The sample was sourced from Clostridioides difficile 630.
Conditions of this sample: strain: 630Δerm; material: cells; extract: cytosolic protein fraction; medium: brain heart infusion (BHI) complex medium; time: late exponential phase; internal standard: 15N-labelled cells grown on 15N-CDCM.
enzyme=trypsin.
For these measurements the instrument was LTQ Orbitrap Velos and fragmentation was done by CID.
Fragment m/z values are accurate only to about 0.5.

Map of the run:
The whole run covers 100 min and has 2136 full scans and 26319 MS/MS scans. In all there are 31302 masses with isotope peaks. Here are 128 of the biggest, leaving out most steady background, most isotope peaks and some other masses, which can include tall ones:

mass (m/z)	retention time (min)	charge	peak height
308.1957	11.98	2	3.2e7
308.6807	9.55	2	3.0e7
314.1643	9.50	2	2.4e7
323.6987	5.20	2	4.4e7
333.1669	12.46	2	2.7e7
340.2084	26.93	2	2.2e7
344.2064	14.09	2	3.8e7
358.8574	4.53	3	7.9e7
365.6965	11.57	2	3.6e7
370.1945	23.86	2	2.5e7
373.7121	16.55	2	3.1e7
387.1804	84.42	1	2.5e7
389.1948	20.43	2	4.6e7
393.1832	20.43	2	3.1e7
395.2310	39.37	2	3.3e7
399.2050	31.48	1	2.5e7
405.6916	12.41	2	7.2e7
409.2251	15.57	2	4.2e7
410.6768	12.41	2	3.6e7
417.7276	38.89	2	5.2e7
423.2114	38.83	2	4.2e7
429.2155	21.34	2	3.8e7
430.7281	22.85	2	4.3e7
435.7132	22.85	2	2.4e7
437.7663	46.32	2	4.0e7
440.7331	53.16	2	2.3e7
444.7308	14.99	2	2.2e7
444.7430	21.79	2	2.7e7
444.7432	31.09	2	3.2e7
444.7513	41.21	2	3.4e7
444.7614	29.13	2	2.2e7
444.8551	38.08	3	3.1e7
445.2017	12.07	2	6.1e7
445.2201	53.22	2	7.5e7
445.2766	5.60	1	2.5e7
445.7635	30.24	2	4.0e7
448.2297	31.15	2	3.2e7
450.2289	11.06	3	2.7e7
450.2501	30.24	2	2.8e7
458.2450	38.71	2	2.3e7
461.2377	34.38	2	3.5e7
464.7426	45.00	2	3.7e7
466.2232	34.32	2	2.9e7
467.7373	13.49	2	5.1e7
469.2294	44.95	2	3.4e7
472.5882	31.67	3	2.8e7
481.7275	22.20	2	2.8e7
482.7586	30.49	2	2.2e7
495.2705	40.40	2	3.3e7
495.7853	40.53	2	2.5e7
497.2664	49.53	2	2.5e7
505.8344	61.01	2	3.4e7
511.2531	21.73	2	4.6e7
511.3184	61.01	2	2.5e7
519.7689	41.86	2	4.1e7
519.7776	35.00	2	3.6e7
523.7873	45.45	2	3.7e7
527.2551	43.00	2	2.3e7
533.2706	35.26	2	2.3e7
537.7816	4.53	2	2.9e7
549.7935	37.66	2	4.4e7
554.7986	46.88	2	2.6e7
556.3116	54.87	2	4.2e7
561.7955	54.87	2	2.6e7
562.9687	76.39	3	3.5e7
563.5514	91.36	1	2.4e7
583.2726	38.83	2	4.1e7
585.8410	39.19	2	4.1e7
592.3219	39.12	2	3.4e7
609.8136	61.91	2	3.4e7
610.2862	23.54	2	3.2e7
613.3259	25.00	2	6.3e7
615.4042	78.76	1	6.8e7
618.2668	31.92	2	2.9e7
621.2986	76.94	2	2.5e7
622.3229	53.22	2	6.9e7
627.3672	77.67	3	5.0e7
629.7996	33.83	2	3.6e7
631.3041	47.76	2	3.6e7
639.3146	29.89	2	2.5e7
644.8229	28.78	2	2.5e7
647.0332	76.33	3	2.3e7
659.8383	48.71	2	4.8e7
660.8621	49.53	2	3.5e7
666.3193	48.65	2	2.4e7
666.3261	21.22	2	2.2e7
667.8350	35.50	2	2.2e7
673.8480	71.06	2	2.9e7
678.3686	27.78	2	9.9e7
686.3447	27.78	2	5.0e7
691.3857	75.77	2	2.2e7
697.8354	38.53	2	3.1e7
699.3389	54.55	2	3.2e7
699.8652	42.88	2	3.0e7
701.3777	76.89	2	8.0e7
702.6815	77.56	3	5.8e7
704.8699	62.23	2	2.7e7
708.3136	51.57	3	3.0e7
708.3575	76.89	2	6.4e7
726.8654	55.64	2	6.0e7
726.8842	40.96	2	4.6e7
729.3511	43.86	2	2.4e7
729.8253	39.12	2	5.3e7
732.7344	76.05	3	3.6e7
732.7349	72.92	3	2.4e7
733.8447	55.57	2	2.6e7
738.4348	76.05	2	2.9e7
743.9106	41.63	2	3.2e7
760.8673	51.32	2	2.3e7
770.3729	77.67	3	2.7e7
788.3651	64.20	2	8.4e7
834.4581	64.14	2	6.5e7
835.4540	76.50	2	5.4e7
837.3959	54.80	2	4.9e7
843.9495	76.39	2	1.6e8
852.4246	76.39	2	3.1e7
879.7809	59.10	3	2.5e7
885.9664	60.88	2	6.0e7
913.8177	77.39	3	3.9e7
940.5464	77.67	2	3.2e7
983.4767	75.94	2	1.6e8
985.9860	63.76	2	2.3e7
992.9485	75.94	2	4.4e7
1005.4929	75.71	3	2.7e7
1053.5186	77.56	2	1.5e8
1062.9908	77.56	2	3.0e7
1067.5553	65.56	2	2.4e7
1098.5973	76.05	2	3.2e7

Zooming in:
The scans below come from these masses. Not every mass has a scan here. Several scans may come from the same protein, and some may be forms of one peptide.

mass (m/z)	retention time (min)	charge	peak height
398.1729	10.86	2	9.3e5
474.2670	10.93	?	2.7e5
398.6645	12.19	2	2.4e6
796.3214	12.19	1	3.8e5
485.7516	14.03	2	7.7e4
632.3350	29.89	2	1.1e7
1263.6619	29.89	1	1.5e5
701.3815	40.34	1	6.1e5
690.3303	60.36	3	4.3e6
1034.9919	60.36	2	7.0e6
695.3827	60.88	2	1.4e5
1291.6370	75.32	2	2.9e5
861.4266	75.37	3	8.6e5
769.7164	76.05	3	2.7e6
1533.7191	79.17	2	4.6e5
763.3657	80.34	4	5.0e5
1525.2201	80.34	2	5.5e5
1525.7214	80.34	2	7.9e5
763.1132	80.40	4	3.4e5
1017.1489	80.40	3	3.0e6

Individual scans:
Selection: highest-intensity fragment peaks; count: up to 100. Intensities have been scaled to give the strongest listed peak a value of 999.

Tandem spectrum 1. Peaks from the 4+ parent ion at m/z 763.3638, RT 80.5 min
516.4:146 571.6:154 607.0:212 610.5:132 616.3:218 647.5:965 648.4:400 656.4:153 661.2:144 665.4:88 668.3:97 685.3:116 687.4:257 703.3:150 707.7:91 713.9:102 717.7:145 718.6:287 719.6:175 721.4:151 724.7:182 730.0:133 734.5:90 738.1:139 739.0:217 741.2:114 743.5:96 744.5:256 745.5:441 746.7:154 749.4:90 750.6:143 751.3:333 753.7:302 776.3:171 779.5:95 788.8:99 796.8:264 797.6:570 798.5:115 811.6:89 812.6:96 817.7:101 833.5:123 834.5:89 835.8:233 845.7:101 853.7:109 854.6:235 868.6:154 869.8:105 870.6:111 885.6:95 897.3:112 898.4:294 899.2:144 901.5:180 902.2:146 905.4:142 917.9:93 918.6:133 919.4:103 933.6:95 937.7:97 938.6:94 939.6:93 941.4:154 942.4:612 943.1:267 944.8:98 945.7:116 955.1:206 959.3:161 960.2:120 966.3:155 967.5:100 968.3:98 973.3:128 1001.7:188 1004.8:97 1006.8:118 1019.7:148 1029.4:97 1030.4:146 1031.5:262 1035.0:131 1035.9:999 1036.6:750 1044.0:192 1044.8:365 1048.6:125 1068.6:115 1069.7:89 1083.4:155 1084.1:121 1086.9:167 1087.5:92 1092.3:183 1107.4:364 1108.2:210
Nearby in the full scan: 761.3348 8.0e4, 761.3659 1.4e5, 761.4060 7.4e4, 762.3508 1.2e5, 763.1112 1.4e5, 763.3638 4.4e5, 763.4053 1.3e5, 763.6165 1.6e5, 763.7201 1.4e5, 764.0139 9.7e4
Assigned peaks: 616.3 is y4, 687.4 is y5 +A, 1048.6 is y8 +FDV, 812.6 is y13++, 955.1 is y16++ +AVD, 1019.7 is y17++ +E, 779.5 is b15++, 1001.7 is b19++, 647.5 is b13-H2O++, 901.5 is y7 or b17++
Peptide candidates: {"TPVFAPATVQEAVDMIMEAFDVADYYR at M+1": "very likely, 90%"}
Source protein: Ferredoxin/flavodoxin oxidoreductase,alpha subunit (CD630_01160, Q18CK8)

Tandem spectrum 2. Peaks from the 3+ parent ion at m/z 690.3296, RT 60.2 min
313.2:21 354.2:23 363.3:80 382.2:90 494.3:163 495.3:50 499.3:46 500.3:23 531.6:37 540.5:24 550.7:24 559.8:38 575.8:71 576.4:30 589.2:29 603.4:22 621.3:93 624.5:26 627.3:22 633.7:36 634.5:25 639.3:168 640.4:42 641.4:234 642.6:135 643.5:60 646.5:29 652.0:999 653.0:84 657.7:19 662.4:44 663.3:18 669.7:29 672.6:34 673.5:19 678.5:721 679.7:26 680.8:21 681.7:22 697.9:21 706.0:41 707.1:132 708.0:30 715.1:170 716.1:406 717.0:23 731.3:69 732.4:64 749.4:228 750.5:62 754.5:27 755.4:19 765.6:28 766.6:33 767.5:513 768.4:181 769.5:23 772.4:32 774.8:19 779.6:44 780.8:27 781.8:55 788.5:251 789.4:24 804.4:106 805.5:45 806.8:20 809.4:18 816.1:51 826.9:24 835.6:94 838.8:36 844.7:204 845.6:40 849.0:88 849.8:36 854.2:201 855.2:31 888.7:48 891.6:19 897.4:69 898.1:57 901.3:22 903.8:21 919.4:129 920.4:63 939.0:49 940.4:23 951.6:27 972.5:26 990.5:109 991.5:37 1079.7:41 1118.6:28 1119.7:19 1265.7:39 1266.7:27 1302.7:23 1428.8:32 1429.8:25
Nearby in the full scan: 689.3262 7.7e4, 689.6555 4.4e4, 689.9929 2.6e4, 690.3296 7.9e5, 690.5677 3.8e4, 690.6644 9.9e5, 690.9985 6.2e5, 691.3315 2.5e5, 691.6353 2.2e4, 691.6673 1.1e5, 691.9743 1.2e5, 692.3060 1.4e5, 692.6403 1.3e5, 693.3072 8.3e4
Assigned peaks: 363.3 is y3 +STR, 494.3 is y4 +M, 641.4 is y5 +F, 804.4 is y6 +Y, 919.4 is y7 +D, 990.5 is y8 +A, 1118.6 is y9 +Q, 603.4 is y10++ +S, 1302.7 is y11 +P, 652.0 is y11++, 716.1 is y12++ +Q, 772.4 is y13++ +I, 844.7 is y15++ +GS, 382.2 is b5, 639.3 is b8 +GSI, 767.5 is b9 +Q, 951.6 is b11 +PS, 1079.7 is b12 +Q, 1265.7 is b14 +AD, 1428.8 is b15 +Y, 715.1 is b15++, 788.5 is b16++ +F, 854.2 is b17++ +M, 897.4 is b18++ +S, 972.5 is y8-H2O, 707.1 is y12-H2O++, 835.6 is y15-H2O++, 621.3 is b8-H2O, 749.4 is b9-H2O, 495.3 is y4 isotope, 640.4 is b8 isotope, 768.4 is b9 isotope, 805.5 is y6 isotope, 991.5 is y8 isotope, 1119.7 is y9 isotope, 1266.7 is b14 isotope, 1429.8 is b15 isotope
Peptide candidates: {"GGPGLGSIQPSQADYFMSTR": "near certain, 99%"}
Source protein: Ferredoxin/flavodoxin oxidoreductase,alpha subunit (CD630_01160, Q18CK8)

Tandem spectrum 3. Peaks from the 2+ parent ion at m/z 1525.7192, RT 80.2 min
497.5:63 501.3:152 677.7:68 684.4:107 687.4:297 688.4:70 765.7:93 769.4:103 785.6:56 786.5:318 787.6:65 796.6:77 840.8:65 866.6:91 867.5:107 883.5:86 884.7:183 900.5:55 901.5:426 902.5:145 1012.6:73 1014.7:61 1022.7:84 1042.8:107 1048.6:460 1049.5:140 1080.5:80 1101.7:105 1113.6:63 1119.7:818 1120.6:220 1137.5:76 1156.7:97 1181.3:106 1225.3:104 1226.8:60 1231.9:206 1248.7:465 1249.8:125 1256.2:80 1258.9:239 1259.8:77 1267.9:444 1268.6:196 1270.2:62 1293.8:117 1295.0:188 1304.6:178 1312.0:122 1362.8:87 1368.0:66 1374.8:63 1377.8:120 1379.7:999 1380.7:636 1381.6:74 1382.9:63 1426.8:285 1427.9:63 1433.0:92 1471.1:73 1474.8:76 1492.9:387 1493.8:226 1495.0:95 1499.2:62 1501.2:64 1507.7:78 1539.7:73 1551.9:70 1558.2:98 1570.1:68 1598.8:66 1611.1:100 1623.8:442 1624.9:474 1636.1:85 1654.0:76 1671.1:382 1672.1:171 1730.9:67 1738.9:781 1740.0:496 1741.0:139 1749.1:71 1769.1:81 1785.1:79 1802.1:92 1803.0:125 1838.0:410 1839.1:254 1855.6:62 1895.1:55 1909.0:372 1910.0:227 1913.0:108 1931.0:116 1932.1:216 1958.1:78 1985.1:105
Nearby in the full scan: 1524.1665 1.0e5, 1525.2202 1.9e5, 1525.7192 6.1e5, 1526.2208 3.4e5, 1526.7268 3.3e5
Assigned peaks: 501.3 is y3 +YYR, 687.4 is y5 +AD, 786.5 is y6 +V, 901.5 is y7 +D, 1048.6 is y8 +F, 1119.7 is y9 +A, 1248.7 is y10 +E, 1379.7 is y11 +M, 1492.9 is y12 +I, 1623.8 is y13 +M, 1738.9 is y14 +D, 1838.0 is y15 +V, 1909.0 is y16 +A, 1267.9 is y22++, 684.4 is b7, 785.6 is b8 +T, 884.7 is b9 +V, 1012.6 is b10 +Q, 1426.8 is b14, 1671.1 is b16 +MI, 1802.1 is b17 +M, 1931.0 is b18 +E, 769.4 is y6-NH3, 883.5 is y7-H2O, 866.6 is b9-H2O, 1293.8 is b13-H2O, 1654.0 is b16-NH3, 1785.1 is b17-NH3, 1913.0 is b18-H2O, 1985.1 is b19-NH3, 688.4 is y5 isotope, 787.6 is y6 isotope, 902.5 is y7 isotope, 1049.5 is y8 isotope, 1120.6 is y9 isotope, 1249.8 is y10 isotope, 1380.7 is y11 isotope, 1427.9 is b14 isotope, 1493.8 is y12 isotope, 1624.9 is y13 isotope, 1672.1 is b16 isotope, 1740.0 is y14 isotope, 1803.0 is b17 isotope, 1839.1 is y15 isotope, 1910.0 is y16 isotope
Peptide candidates: {"TPVFAPATVQEAVDMIMEAFDVADYYR at M+1": "near certain, 99%"}
Source protein: Ferredoxin/flavodoxin oxidoreductase,alpha subunit (CD630_01160, Q18CK8)

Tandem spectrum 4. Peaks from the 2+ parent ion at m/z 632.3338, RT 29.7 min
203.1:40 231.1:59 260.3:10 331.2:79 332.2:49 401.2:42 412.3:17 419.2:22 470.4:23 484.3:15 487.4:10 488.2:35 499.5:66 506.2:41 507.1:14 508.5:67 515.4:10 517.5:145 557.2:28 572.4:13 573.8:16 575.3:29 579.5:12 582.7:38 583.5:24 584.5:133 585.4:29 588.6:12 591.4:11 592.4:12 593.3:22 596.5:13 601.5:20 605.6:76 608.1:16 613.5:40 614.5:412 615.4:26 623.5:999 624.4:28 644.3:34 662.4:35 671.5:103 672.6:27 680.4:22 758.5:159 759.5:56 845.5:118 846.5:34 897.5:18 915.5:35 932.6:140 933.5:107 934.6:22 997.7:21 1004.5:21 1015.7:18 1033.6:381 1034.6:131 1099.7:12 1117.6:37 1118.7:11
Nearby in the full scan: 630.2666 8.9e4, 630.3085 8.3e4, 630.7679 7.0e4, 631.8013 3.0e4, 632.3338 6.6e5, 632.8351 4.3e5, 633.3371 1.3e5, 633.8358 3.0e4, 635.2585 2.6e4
Assigned peaks: 260.3 is y2 +LK, 331.2 is y3 +A, 487.4 is y5 +GV, 584.5 is y6 +P, 671.5 is y7 +S, 758.5 is y8 +S, 845.5 is y9 +S, 932.6 is y10 +S, 1033.6 is y11 +T, 517.5 is y11++, 231.1 is b2 +VM, 332.2 is b3 +T, 419.2 is b4 +S, 506.2 is b5 +S, 593.3 is b6 +S, 680.4 is b7 +S, 933.5 is b10 +PGV, 1004.5 is b11 +A, 1117.6 is b12 +L, 470.4 is y5-NH3, 401.2 is b4-H2O, 488.2 is b5-H2O, 575.3 is b6-H2O, 662.4 is b7-H2O, 203.1 is a2, 623.5 is prec-H2O++, 507.1 is b5 isotope, 585.4 is y6 isotope, 672.6 is y7 isotope, 846.5 is y9 isotope, 934.6 is b10 isotope, 1034.6 is y11 isotope, 1118.7 is b12 isotope
Peptide candidates: {"VMTSSSSPGVALK": "near certain, 99%"}
Source protein: Ferredoxin/flavodoxin oxidoreductase,alpha subunit (CD630_01160, Q18CK8)

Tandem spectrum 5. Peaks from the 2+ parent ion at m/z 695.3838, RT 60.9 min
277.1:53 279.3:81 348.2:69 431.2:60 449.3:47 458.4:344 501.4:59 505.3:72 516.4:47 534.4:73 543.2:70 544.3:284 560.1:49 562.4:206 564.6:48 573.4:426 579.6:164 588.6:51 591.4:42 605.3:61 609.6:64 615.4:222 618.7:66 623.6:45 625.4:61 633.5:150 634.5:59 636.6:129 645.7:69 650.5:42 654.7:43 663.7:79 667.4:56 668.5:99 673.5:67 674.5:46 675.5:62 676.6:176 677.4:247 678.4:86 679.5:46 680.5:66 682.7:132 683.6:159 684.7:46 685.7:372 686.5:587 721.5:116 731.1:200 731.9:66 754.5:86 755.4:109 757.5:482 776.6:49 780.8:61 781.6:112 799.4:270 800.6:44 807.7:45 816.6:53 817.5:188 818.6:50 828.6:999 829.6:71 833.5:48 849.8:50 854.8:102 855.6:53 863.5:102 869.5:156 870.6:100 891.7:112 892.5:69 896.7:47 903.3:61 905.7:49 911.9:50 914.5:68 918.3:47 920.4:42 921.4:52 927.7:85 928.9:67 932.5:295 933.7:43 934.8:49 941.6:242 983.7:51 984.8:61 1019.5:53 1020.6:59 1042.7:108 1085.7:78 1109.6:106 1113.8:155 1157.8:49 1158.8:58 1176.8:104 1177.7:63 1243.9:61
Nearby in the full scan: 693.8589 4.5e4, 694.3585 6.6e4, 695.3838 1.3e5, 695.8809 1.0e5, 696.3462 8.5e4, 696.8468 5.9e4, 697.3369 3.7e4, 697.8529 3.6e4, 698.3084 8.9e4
Assigned peaks: 458.4 is y4, 573.4 is y5 +D, 757.5 is y7 +AL, 828.6 is y8 +A, 941.6 is y9 +I, 1042.7 is y10 +T, 1113.8 is y11 +A, 277.1 is b2 +FE, 348.2 is b3 +A, 449.3 is b4 +T, 562.4 is b5 +I, 633.5 is b6 +A, 817.5 is b8 +AL, 932.5 is b9 +D, 1243.9 is b12 +PTI, 668.5 is y6-H2O, 431.2 is b4-H2O, 544.3 is b5-H2O, 615.4 is b6-H2O, 799.4 is b8-H2O, 914.5 is b9-H2O, 534.4 is a5, 634.5 is b6 isotope, 800.6 is b8-H2O isotope, 818.6 is b8 isotope, 829.6 is y8 isotope
Peptide candidates: {"FEATIAALDPTIK": "near certain, 99%"}
Source protein: Argininosuccinate synthase (argG, Q186Z6)

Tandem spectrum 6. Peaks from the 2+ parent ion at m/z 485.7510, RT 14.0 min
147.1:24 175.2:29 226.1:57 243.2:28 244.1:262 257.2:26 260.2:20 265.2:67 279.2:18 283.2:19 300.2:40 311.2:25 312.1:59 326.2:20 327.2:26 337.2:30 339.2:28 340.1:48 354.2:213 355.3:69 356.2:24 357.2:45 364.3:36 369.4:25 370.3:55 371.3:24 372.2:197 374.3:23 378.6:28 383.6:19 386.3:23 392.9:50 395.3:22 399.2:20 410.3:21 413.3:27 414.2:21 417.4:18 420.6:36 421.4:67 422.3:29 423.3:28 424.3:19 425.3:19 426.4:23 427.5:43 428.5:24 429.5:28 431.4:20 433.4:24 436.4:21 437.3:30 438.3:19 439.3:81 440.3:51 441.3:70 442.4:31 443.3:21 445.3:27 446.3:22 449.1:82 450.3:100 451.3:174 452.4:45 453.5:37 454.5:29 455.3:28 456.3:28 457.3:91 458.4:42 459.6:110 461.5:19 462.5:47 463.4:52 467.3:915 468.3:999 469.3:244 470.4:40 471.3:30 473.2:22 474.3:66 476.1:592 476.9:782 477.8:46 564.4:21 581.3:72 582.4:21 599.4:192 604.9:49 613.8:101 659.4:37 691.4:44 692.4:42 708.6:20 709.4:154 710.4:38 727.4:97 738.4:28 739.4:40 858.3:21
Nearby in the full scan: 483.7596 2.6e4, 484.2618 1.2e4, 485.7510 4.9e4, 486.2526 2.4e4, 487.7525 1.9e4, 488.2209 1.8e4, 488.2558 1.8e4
Assigned peaks: 147.1 is y1 +K, 599.4 is y5, 354.2 is b3-H2O, 467.3 is b4-H2O, 468.3 is b4-NH3, 581.3 is b5-H2O, 709.4 is b6-H2O, 244.1 is b2 or y2, 372.2 is y3 or b3, 727.4 is b6 or y6, 476.9 is prec-H2O++, 355.3 is b3-H2O isotope
Peptide candidates: {"ENQLNQPK": "near certain, 99%"}
Source protein: 3-phosphoshikimate 1-carboxyvinyltransferase (aroA, Q187E3)

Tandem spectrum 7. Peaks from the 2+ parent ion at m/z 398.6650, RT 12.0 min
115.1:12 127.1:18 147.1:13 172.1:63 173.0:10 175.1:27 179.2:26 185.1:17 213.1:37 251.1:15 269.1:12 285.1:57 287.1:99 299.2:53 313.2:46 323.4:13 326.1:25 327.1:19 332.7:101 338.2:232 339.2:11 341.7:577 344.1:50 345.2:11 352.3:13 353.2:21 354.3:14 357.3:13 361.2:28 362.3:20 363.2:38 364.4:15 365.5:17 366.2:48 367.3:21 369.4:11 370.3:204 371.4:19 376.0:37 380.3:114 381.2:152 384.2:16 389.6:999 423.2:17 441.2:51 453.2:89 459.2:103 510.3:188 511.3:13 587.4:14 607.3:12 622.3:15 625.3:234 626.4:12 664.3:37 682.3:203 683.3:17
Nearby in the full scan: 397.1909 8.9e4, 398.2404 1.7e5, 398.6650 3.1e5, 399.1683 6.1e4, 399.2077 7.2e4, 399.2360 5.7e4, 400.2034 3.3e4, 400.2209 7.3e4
Assigned peaks: 175.1 is y1 +R, 338.2 is y2 +Y, 453.2 is y3 +D, 510.3 is y4 +G, 625.3 is y5 +N(deam), 313.2 is y5++, 682.3 is y6 +G, 341.7 is y6++, 370.3 is y7++ +G, 172.1 is b3 +GGG, 287.1 is b4 +N(deam), 344.1 is b5 +G, 459.2 is b6 +D, 664.3 is y6-H2O, 332.7 is y6-H2O++, 326.1 is b5-H2O, 441.2 is b6-H2O, 389.6 is prec-H2O++, 511.3 is y4 isotope, 626.4 is y5 isotope, 683.3 is y6 isotope
Peptide candidates: {"GGGN(deam)GDYR": "near certain, 99%"}
Source protein: Ferredoxin/flavodoxin oxidoreductase,alpha subunit (CD630_01160, Q18CK8)

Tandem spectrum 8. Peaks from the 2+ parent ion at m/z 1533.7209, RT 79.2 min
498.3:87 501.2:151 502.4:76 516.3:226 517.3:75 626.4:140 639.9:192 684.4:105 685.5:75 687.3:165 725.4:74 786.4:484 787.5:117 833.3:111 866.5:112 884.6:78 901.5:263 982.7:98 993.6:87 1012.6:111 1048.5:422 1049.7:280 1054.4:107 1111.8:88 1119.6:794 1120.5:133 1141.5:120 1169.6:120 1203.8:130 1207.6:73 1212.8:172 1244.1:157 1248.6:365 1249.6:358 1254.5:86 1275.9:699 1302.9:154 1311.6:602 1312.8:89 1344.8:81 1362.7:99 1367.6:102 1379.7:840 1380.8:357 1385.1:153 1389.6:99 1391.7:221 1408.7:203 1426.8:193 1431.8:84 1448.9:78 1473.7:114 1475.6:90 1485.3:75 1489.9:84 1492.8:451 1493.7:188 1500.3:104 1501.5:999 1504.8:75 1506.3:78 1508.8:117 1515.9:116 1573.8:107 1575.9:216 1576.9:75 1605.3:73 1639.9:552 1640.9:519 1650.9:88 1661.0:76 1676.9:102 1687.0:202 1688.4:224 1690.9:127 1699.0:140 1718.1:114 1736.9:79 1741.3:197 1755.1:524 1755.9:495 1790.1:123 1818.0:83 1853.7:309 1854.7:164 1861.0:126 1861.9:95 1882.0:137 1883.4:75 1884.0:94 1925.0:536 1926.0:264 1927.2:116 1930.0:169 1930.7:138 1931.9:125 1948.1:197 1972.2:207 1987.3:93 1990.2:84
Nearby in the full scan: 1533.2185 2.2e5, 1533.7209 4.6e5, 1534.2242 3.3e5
Assigned peaks: 501.2 is y3 +YYR, 687.3 is y5 +AD, 786.4 is y6 +V, 901.5 is y7 +D, 1048.5 is y8 +F, 1119.6 is y9 +A, 1248.6 is y10 +E, 1379.7 is y11 +M, 1492.8 is y12 +I, 1639.9 is y13 +M(ox), 1755.1 is y14 +D, 1853.7 is y15 +V, 1925.0 is y16 +A, 1275.9 is y22++, 516.3 is b5, 684.4 is b7 +PA, 884.6 is b9 +TV, 1012.6 is b10 +Q, 1212.8 is b12 +EA, 1426.8 is b14 +VD, 1573.8 is b15 +M(ox), 1687.0 is b16 +I, 1818.0 is b17 +M, 1362.7 is y11-NH3, 1736.9 is y14-H2O, 498.3 is b5-H2O, 866.5 is b9-H2O, 1408.7 is b14-H2O, 1930.0 is b18-NH3, 1141.5 is b11 or y19++, 517.3 is b5 isotope, 787.5 is y6 isotope, 1049.7 is y8 isotope, 1120.5 is y9 isotope, 1249.6 is y10 isotope, 1380.8 is y11 isotope, 1493.7 is y12 isotope, 1640.9 is y13 isotope, 1755.9 is y14 isotope, 1854.7 is y15 isotope, 1926.0 is y16 isotope
Peptide candidates: {"TPVFAPATVQEAVDM(ox)IMEAFDVADYYR at M+1": "near certain, 99%"}
Source protein: Ferredoxin/flavodoxin oxidoreductase,alpha subunit (CD630_01160, Q18CK8)

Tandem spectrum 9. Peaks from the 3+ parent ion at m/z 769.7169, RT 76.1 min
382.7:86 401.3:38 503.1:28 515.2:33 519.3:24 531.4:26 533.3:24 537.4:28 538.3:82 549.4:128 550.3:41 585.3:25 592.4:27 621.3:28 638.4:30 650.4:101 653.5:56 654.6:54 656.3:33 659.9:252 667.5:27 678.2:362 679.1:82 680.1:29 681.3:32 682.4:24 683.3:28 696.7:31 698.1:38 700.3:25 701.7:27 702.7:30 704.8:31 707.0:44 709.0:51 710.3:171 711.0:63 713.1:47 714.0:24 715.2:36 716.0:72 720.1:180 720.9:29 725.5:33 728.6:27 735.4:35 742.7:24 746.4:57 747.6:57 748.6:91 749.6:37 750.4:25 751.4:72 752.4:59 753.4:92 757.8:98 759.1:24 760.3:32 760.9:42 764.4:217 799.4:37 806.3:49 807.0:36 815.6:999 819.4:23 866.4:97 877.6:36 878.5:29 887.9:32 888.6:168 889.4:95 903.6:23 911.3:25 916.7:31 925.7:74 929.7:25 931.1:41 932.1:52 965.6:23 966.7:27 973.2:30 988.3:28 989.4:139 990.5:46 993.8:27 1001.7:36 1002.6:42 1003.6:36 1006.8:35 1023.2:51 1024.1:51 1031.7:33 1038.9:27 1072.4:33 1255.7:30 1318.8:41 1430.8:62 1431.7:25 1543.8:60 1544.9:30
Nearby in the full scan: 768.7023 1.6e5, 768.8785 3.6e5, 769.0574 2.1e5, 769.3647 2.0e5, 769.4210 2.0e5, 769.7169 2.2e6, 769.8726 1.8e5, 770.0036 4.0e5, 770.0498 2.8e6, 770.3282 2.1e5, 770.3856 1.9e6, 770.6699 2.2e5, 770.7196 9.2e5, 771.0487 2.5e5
Assigned peaks: 538.3 is y4, 764.4 is y6 +PE, 382.7 is y6++, 877.6 is y7 +L, 659.9 is y11++, 710.3 is y12++ +T, 815.6 is y14++ +PI, 515.2 is b4, 678.2 is b5 +Y, 989.4 is b8 +PIT, 1430.8 is b12, 1543.8 is b13 +L, 746.4 is y6-H2O, 679.1 is b5 isotope, 990.5 is b8 isotope, 1431.7 is b12 isotope, 1544.9 is b13 isotope
Peptide candidates: {"YFFGYPITPQSELPEYLSR": "near certain, 99%"}
Source protein: Ferredoxin/flavodoxin oxidoreductase,alpha subunit (CD630_01160, Q18CK8)

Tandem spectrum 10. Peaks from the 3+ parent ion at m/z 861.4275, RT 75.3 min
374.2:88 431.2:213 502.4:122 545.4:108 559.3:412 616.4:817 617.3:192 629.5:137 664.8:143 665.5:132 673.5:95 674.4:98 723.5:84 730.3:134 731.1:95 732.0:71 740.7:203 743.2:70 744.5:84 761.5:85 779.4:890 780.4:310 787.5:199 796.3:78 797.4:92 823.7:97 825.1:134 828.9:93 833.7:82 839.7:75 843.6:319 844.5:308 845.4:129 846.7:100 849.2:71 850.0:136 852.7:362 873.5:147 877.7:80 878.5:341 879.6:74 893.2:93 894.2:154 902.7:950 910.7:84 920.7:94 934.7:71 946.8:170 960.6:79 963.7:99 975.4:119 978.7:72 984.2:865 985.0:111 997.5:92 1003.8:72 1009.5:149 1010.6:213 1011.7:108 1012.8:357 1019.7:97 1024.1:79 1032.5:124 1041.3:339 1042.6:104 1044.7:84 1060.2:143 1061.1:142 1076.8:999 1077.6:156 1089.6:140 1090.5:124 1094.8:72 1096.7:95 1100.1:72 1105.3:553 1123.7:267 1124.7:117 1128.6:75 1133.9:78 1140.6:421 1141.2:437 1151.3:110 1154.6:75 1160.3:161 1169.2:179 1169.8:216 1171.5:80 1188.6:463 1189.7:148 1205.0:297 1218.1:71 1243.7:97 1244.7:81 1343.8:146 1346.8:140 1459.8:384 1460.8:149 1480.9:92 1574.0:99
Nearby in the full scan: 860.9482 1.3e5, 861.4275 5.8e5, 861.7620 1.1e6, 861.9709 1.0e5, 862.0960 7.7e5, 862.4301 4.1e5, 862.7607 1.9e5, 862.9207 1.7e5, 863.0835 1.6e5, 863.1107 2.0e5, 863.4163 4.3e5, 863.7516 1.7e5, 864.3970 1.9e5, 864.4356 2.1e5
Assigned peaks: 374.2 is y4, 431.2 is y5 +G, 502.4 is y6 +A, 559.3 is y7 +G, 616.4 is y8 +G, 779.4 is y9 +Y, 878.5 is y10 +V, 1009.5 is y11 +M, 1123.7 is y12 +N, 1019.7 is y21++, 545.4 is b6, 744.5 is b8 +QA, 873.5 is b9 +E, 960.6 is b10 +S, 1089.6 is b11 +E, 1188.6 is b12 +V, 1346.8 is b14 +SA, 1459.8 is b15 +I, 730.3 is b15++, 1574.0 is b16 +N, 787.5 is b16++, 852.7 is b17++ +M, 902.7 is b18++ +V, 984.2 is b19++ +Y, 1012.8 is b20++ +G, 1041.3 is b21++ +G, 1076.8 is b22++ +A, 1105.3 is b23++ +G, 1140.6 is b24++ +A, 629.5 is b13-H2O++, 1160.3 is b25-H2O++, 1169.2 is b25++ or y24-H2O++, 617.3 is y8 isotope, 780.4 is y9 isotope, 879.6 is y10 isotope, 1124.7 is y12 isotope, 1189.7 is b12 isotope, 1460.8 is b15 isotope
Peptide candidates: {"IGGAFVQAESEVSAINMVYGGAGAGAR": "near certain, 99%"}
Source protein: Ferredoxin/flavodoxin oxidoreductase,alpha subunit (CD630_01160, Q18CK8)

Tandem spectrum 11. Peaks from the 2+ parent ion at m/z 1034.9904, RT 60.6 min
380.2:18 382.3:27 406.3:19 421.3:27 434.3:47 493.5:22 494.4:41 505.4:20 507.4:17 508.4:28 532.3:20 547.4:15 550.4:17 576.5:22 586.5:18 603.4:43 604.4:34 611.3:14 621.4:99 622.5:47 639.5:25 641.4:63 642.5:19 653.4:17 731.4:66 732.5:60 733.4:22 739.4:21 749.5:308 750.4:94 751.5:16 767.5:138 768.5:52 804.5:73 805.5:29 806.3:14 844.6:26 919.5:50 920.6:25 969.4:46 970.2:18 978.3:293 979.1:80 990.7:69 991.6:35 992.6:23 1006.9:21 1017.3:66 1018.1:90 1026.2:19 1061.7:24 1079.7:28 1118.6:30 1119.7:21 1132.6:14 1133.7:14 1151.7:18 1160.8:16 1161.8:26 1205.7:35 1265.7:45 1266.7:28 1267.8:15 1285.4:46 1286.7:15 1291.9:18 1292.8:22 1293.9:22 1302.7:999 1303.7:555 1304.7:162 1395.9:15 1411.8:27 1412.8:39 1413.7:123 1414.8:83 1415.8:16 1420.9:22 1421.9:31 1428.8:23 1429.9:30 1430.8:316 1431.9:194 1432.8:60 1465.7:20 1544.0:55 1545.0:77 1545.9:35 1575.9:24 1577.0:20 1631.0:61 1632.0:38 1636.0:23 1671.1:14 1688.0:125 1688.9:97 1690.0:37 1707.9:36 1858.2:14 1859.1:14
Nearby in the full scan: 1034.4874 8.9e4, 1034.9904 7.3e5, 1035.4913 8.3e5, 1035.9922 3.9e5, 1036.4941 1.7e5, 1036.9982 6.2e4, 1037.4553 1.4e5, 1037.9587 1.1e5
Same neutral mass as scan 2, in a different charge state and at about the same time. Recurring here: that scan's y5, y6, y7, y8, y9, y10++, y11 and y15++.
Assigned peaks: 494.4 is y4, 641.4 is y5 +F, 804.5 is y6 +Y, 919.5 is y7 +D, 990.7 is y8 +A, 1118.6 is y9 +Q, 1205.7 is y10 +S, 603.4 is y10++, 1302.7 is y11 +P, 1430.8 is y12 +Q, 1544.0 is y13 +I, 1631.0 is y14 +S, 1688.0 is y15 +G, 844.6 is y15++, 978.3 is y18++ +PGL, 382.3 is b5, 639.5 is b8 +GSI, 767.5 is b9 +Q, 1079.7 is b12 +PSQ, 1265.7 is b14 +AD, 1428.8 is b15 +Y, 1575.9 is b16 +F, 1412.8 is y12-H2O, 1413.7 is y12-NH3, 421.3 is b6-H2O, 508.4 is b7-H2O, 621.4 is b8-H2O, 749.5 is b9-H2O, 1061.7 is b12-H2O, 1411.8 is b15-NH3, 622.5 is b8-H2O isotope, 642.5 is y5 isotope, 768.5 is b9 isotope, 805.5 is y6 isotope, 920.6 is y7 isotope, 991.6 is y8 isotope, 1119.7 is y9 isotope, 1266.7 is b14 isotope, 1303.7 is y11 isotope, 1414.8 is y12-NH3 isotope, 1431.9 is y12 isotope, 1577.0 is b16 isotope, 1632.0 is y14 isotope
Peptide candidates: {"GGPGLGSIQPSQADYFMSTR": "near certain, 99%"}
Source protein: Ferredoxin/flavodoxin oxidoreductase,alpha subunit (CD630_01160, Q18CK8)

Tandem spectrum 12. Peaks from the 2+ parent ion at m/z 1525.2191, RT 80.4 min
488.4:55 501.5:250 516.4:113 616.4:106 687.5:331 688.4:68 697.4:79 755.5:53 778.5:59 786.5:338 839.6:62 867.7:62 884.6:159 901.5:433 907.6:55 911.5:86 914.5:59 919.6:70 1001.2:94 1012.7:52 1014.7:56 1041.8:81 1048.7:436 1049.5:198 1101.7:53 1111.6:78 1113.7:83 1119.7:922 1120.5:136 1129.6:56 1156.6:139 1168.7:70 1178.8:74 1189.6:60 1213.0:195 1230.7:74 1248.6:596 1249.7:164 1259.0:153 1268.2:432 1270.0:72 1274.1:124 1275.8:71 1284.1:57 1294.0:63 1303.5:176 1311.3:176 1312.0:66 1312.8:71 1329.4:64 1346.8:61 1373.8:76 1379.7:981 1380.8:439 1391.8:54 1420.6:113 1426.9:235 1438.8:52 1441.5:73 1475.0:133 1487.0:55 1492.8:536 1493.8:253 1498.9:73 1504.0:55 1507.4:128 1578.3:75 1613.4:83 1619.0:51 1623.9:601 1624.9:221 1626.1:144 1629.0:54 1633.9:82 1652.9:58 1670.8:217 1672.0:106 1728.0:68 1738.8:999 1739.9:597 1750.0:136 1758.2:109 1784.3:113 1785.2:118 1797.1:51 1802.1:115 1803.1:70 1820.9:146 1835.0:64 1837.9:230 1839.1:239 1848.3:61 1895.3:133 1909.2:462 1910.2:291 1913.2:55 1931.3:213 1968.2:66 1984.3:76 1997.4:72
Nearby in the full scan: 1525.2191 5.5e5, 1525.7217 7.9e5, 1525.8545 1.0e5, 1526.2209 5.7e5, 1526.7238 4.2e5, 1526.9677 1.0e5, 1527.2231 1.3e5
Assigned peaks: 501.5 is y3 +YYR, 616.4 is y4 +D, 687.5 is y5 +A, 786.5 is y6 +V, 901.5 is y7 +D, 1048.7 is y8 +F, 1119.7 is y9 +A, 1248.6 is y10 +E, 1379.7 is y11 +M, 1492.8 is y12 +I, 1623.9 is y13 +M, 1738.8 is y14 +D, 1837.9 is y15 +V, 919.6 is y15++, 1303.5 is y23++, 1475.0 is y26++ +PVF, 516.4 is b5, 884.6 is b9, 1012.7 is b10 +Q, 1426.9 is b14, 1670.8 is b16 +MI, 1802.1 is b17 +M, 1101.7 is y9-H2O, 1230.7 is y10-H2O, 1820.9 is y15-NH3, 1294.0 is b13-H2O, 1652.9 is b16-H2O, 488.4 is a5, 1113.7 is a11, 688.4 is y5 isotope, 1049.5 is y8 isotope, 1120.5 is y9 isotope, 1249.7 is y10 isotope, 1380.8 is y11 isotope, 1493.8 is y12 isotope, 1624.9 is y13 isotope, 1672.0 is b16 isotope, 1739.9 is y14 isotope, 1803.1 is b17 isotope, 1839.1 is y15 isotope
Peptide candidates: {"TPVFAPATVQEAVDMIMEAFDVADYYR": "near certain, 99%"}
Source protein: Ferredoxin/flavodoxin oxidoreductase,alpha subunit (CD630_01160, Q18CK8)

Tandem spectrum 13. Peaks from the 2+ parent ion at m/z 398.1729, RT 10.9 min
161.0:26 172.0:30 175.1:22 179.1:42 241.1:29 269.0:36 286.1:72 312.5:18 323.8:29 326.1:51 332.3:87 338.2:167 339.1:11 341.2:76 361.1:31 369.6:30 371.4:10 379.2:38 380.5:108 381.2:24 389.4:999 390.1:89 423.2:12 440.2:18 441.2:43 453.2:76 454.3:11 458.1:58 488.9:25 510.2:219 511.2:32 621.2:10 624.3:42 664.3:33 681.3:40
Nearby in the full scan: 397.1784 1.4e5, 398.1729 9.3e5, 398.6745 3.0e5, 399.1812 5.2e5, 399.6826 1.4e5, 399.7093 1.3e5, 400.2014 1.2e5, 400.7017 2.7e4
Compared with scan 7, this peptide measures about 0.98 Da lighter. Recurring here: scan 7's b3, y1, y2, y3 and y4.
Assigned peaks: 175.1 is y1 +R, 338.2 is y2 +Y, 453.2 is y3 +D, 510.2 is y4 +G, 624.3 is y5 +N, 681.3 is y6 +G, 341.2 is y6++, 172.0 is b3 +GGG, 286.1 is b4 +N, 458.1 is b6 +GD, 621.2 is b7 +Y, 664.3 is y6-NH3, 332.3 is y6-H2O++, 269.0 is b4-NH3, 326.1 is b5-NH3, 440.2 is b6-H2O, 441.2 is b6-NH3, 389.4 is prec-H2O++, 390.1 is prec-NH3++, 454.3 is y3 isotope, 511.2 is y4 isotope
Peptide candidates: {"GGGNGDYR": "near certain, 99%"}
Source protein: Ferredoxin/flavodoxin oxidoreductase,alpha subunit (CD630_01160, Q18CK8)

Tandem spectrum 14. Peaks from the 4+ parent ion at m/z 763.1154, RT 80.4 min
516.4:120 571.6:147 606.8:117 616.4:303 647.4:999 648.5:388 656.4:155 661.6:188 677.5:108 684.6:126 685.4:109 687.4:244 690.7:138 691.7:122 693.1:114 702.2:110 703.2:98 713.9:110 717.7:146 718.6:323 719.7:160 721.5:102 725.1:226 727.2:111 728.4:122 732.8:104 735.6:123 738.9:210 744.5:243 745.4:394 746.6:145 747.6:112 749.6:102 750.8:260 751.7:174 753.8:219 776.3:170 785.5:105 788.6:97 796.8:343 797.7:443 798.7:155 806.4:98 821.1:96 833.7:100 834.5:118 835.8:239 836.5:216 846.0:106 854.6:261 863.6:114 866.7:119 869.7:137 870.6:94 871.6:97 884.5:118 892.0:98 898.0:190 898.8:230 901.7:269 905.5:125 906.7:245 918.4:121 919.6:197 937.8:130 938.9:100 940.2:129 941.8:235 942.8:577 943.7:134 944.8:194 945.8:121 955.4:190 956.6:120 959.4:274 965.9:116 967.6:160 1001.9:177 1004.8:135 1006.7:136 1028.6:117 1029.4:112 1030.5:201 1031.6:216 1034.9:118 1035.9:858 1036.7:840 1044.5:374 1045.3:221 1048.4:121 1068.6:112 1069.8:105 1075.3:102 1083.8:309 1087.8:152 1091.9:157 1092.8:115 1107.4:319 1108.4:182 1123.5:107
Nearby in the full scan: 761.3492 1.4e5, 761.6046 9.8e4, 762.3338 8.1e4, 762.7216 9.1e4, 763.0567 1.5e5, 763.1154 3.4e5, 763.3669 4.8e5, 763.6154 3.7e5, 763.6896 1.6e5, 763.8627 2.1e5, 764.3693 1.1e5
The same neutral mass as scan 12, in a different charge state and at about the same time. Recurring here: that scan's b5, y4, y5 and y15++.
Assigned peaks: 616.4 is y4, 687.4 is y5 +A, 919.6 is y15++, 1083.8 is y18++ +QEA, 516.4 is b5, 684.6 is b7 +PA, 785.5 is b8 +T, 647.4 is b13-H2O++, 884.5 is b9 or y7-NH3, 901.7 is b17++ or y7
Peptide candidates: {"TPVFAPATVQEAVDMIMEAFDVADYYR": "very likely, 90%"}
Source protein: Ferredoxin/flavodoxin oxidoreductase,alpha subunit (CD630_01160, Q18CK8)

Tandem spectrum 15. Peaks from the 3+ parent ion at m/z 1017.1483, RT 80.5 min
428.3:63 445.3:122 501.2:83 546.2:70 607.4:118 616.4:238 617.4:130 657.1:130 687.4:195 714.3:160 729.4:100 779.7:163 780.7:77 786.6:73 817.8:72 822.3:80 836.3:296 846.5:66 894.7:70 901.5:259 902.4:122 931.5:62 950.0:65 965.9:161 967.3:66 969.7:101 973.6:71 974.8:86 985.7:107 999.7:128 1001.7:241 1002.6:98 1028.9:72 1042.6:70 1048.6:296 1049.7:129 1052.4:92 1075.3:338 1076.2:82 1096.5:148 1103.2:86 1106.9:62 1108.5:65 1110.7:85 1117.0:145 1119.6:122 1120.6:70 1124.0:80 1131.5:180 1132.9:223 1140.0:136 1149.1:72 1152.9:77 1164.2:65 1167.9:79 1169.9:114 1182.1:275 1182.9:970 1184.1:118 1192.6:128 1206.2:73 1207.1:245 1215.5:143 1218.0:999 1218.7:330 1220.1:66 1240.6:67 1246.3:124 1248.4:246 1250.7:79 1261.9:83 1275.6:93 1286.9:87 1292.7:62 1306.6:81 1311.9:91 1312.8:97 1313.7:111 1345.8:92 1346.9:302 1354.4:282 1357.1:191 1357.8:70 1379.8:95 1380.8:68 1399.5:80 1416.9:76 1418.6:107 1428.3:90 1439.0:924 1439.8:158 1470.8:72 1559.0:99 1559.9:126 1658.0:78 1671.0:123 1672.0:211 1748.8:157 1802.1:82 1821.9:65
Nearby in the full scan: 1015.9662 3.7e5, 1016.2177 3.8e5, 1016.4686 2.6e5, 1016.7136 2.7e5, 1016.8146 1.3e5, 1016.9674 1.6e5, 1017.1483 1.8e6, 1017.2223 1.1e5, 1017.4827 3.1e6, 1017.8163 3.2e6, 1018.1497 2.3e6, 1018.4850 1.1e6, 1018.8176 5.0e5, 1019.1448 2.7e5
Same neutral mass as scan 12, in a different charge state and at about the same time. The peaks in common include that scan's y3, y4, y5, y6, y7, y8, y9 and y11.
Assigned peaks: 501.2 is y3 +YYR, 616.4 is y4 +D, 687.4 is y5 +A, 786.6 is y6 +V, 901.5 is y7 +D, 1048.6 is y8 +F, 1119.6 is y9 +A, 1379.8 is y11 +ME, 1218.7 is y21++, 445.3 is b4, 1311.9 is b13, 714.3 is b14++ +D, 779.7 is b15++ +M, 1671.0 is b16 +I, 836.3 is b16++, 1802.1 is b17 +M, 965.9 is b18++ +E, 1001.7 is b19++ +A, 1075.3 is b20++ +F, 1132.9 is b21++ +D, 1182.1 is b22++ +V, 1218.0 is b23++ +A, 1357.1 is b25++ +DY, 902.4 is y7 isotope, 1049.7 is y8 isotope, 1120.6 is y9 isotope, 1380.8 is y11 isotope
Peptide candidates: {"TPVFAPATVQEAVDMIMEAFDVADYYR": "near certain, 99%"}
Source protein: Ferredoxin/flavodoxin oxidoreductase,alpha subunit (CD630_01160, Q18CK8)

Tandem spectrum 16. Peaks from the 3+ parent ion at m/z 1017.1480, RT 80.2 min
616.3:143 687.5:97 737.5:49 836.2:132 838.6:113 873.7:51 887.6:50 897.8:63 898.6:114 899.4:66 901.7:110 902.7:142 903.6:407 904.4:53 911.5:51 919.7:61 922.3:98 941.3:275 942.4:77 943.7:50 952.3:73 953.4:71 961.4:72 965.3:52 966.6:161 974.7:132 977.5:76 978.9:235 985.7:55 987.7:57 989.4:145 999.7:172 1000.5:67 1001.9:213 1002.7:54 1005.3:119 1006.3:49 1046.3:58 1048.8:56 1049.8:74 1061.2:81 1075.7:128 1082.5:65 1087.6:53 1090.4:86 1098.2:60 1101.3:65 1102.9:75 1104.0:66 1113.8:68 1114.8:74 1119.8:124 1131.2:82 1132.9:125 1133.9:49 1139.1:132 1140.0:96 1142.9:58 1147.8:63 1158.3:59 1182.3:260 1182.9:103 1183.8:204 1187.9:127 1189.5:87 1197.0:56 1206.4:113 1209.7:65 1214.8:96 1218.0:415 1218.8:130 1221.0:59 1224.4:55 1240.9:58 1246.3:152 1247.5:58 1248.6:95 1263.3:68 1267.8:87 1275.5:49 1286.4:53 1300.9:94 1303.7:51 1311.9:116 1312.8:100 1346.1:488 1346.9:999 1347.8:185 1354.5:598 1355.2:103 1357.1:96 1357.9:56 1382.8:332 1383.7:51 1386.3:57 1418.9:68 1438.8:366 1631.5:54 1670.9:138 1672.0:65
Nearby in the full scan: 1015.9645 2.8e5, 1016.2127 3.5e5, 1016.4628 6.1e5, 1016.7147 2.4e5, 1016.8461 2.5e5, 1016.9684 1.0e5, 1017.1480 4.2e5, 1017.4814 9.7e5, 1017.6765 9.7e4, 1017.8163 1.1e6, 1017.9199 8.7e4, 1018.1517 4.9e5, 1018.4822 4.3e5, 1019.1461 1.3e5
Same precursor as scan 15 and at about the same time. Recurring here: scan 15's b16, b16++, b19++, b22++, b23++, b25++, y4 and y5.
Assigned peaks: 616.3 is y4, 687.5 is y5 +A, 1248.6 is y10, 919.7 is y15++, 1183.8 is y20++, 1267.8 is y22++ +PA, 1670.9 is b16, 836.2 is b16++, 901.7 is b17++ +M, 1001.9 is b19++ +EA, 1182.3 is b22++ +FDV, 1218.0 is b23++ +A, 1357.1 is b25++ +DY, 1132.9 is y19++ or b21++, 1672.0 is b16 isotope
Peptide candidates: {"TPVFAPATVQEAVDMIMEAFDVADYYR": "very likely, 90%"}
Source protein: Ferredoxin/flavodoxin oxidoreductase,alpha subunit (CD630_01160, Q18CK8)

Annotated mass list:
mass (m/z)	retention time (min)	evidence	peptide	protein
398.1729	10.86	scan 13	GGGNGDYR	Ferredoxin/flavodoxin oxidoreductase,alpha subunit (Q18CK8)
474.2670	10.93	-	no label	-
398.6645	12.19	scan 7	GGGN(deam)GDYR	Ferredoxin/flavodoxin oxidoreductase,alpha subunit (Q18CK8)
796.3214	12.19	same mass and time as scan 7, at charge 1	GGGN(deam)GDYR	Ferredoxin/flavodoxin oxidoreductase,alpha subunit (Q18CK8)
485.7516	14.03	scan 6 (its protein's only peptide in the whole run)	ENQLNQPK	aroA (rests on one peptide)
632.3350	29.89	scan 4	VMTSSSSPGVALK	Ferredoxin/flavodoxin oxidoreductase,alpha subunit (Q18CK8)
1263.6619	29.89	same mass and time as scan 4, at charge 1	VMTSSSSPGVALK	Ferredoxin/flavodoxin oxidoreductase,alpha subunit (Q18CK8)
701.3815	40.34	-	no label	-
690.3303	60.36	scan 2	GGPGLGSIQPSQADYFMSTR	Ferredoxin/flavodoxin oxidoreductase,alpha subunit (Q18CK8)
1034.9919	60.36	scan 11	GGPGLGSIQPSQADYFMSTR	Ferredoxin/flavodoxin oxidoreductase,alpha subunit (Q18CK8)
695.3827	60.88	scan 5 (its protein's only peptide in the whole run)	FEATIAALDPTIK	argG (rests on one peptide)
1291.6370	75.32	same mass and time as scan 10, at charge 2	IGGAFVQAESEVSAINMVYGGAGAGAR	Ferredoxin/flavodoxin oxidoreductase,alpha subunit (Q18CK8)
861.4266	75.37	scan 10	IGGAFVQAESEVSAINMVYGGAGAGAR	Ferredoxin/flavodoxin oxidoreductase,alpha subunit (Q18CK8)
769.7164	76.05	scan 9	YFFGYPITPQSELPEYLSR	Ferredoxin/flavodoxin oxidoreductase,alpha subunit (Q18CK8)
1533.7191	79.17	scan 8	TPVFAPATVQEAVDM(ox)IMEAFDVADYYR at M+1	Ferredoxin/flavodoxin oxidoreductase,alpha subunit (Q18CK8)
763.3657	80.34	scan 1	TPVFAPATVQEAVDMIMEAFDVADYYR at M+1	Ferredoxin/flavodoxin oxidoreductase,alpha subunit (Q18CK8)
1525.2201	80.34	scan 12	TPVFAPATVQEAVDMIMEAFDVADYYR	Ferredoxin/flavodoxin oxidoreductase,alpha subunit (Q18CK8)
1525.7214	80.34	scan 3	TPVFAPATVQEAVDMIMEAFDVADYYR at M+1	Ferredoxin/flavodoxin oxidoreductase,alpha subunit (Q18CK8)
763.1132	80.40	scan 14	TPVFAPATVQEAVDMIMEAFDVADYYR	Ferredoxin/flavodoxin oxidoreductase,alpha subunit (Q18CK8)
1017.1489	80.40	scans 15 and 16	TPVFAPATVQEAVDMIMEAFDVADYYR	Ferredoxin/flavodoxin oxidoreductase,alpha subunit (Q18CK8)

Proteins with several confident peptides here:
- Scans 1, 2, 3, 4, 7, 8, 9, 10, 11, 12, 13, 14, 15 and 16: 6 peptides of Ferredoxin/flavodoxin oxidoreductase,alpha subunit (CD630_01160, Q18CK8). These scans cover residues 23-41, 46-85 and 107-161 of its 359 residues.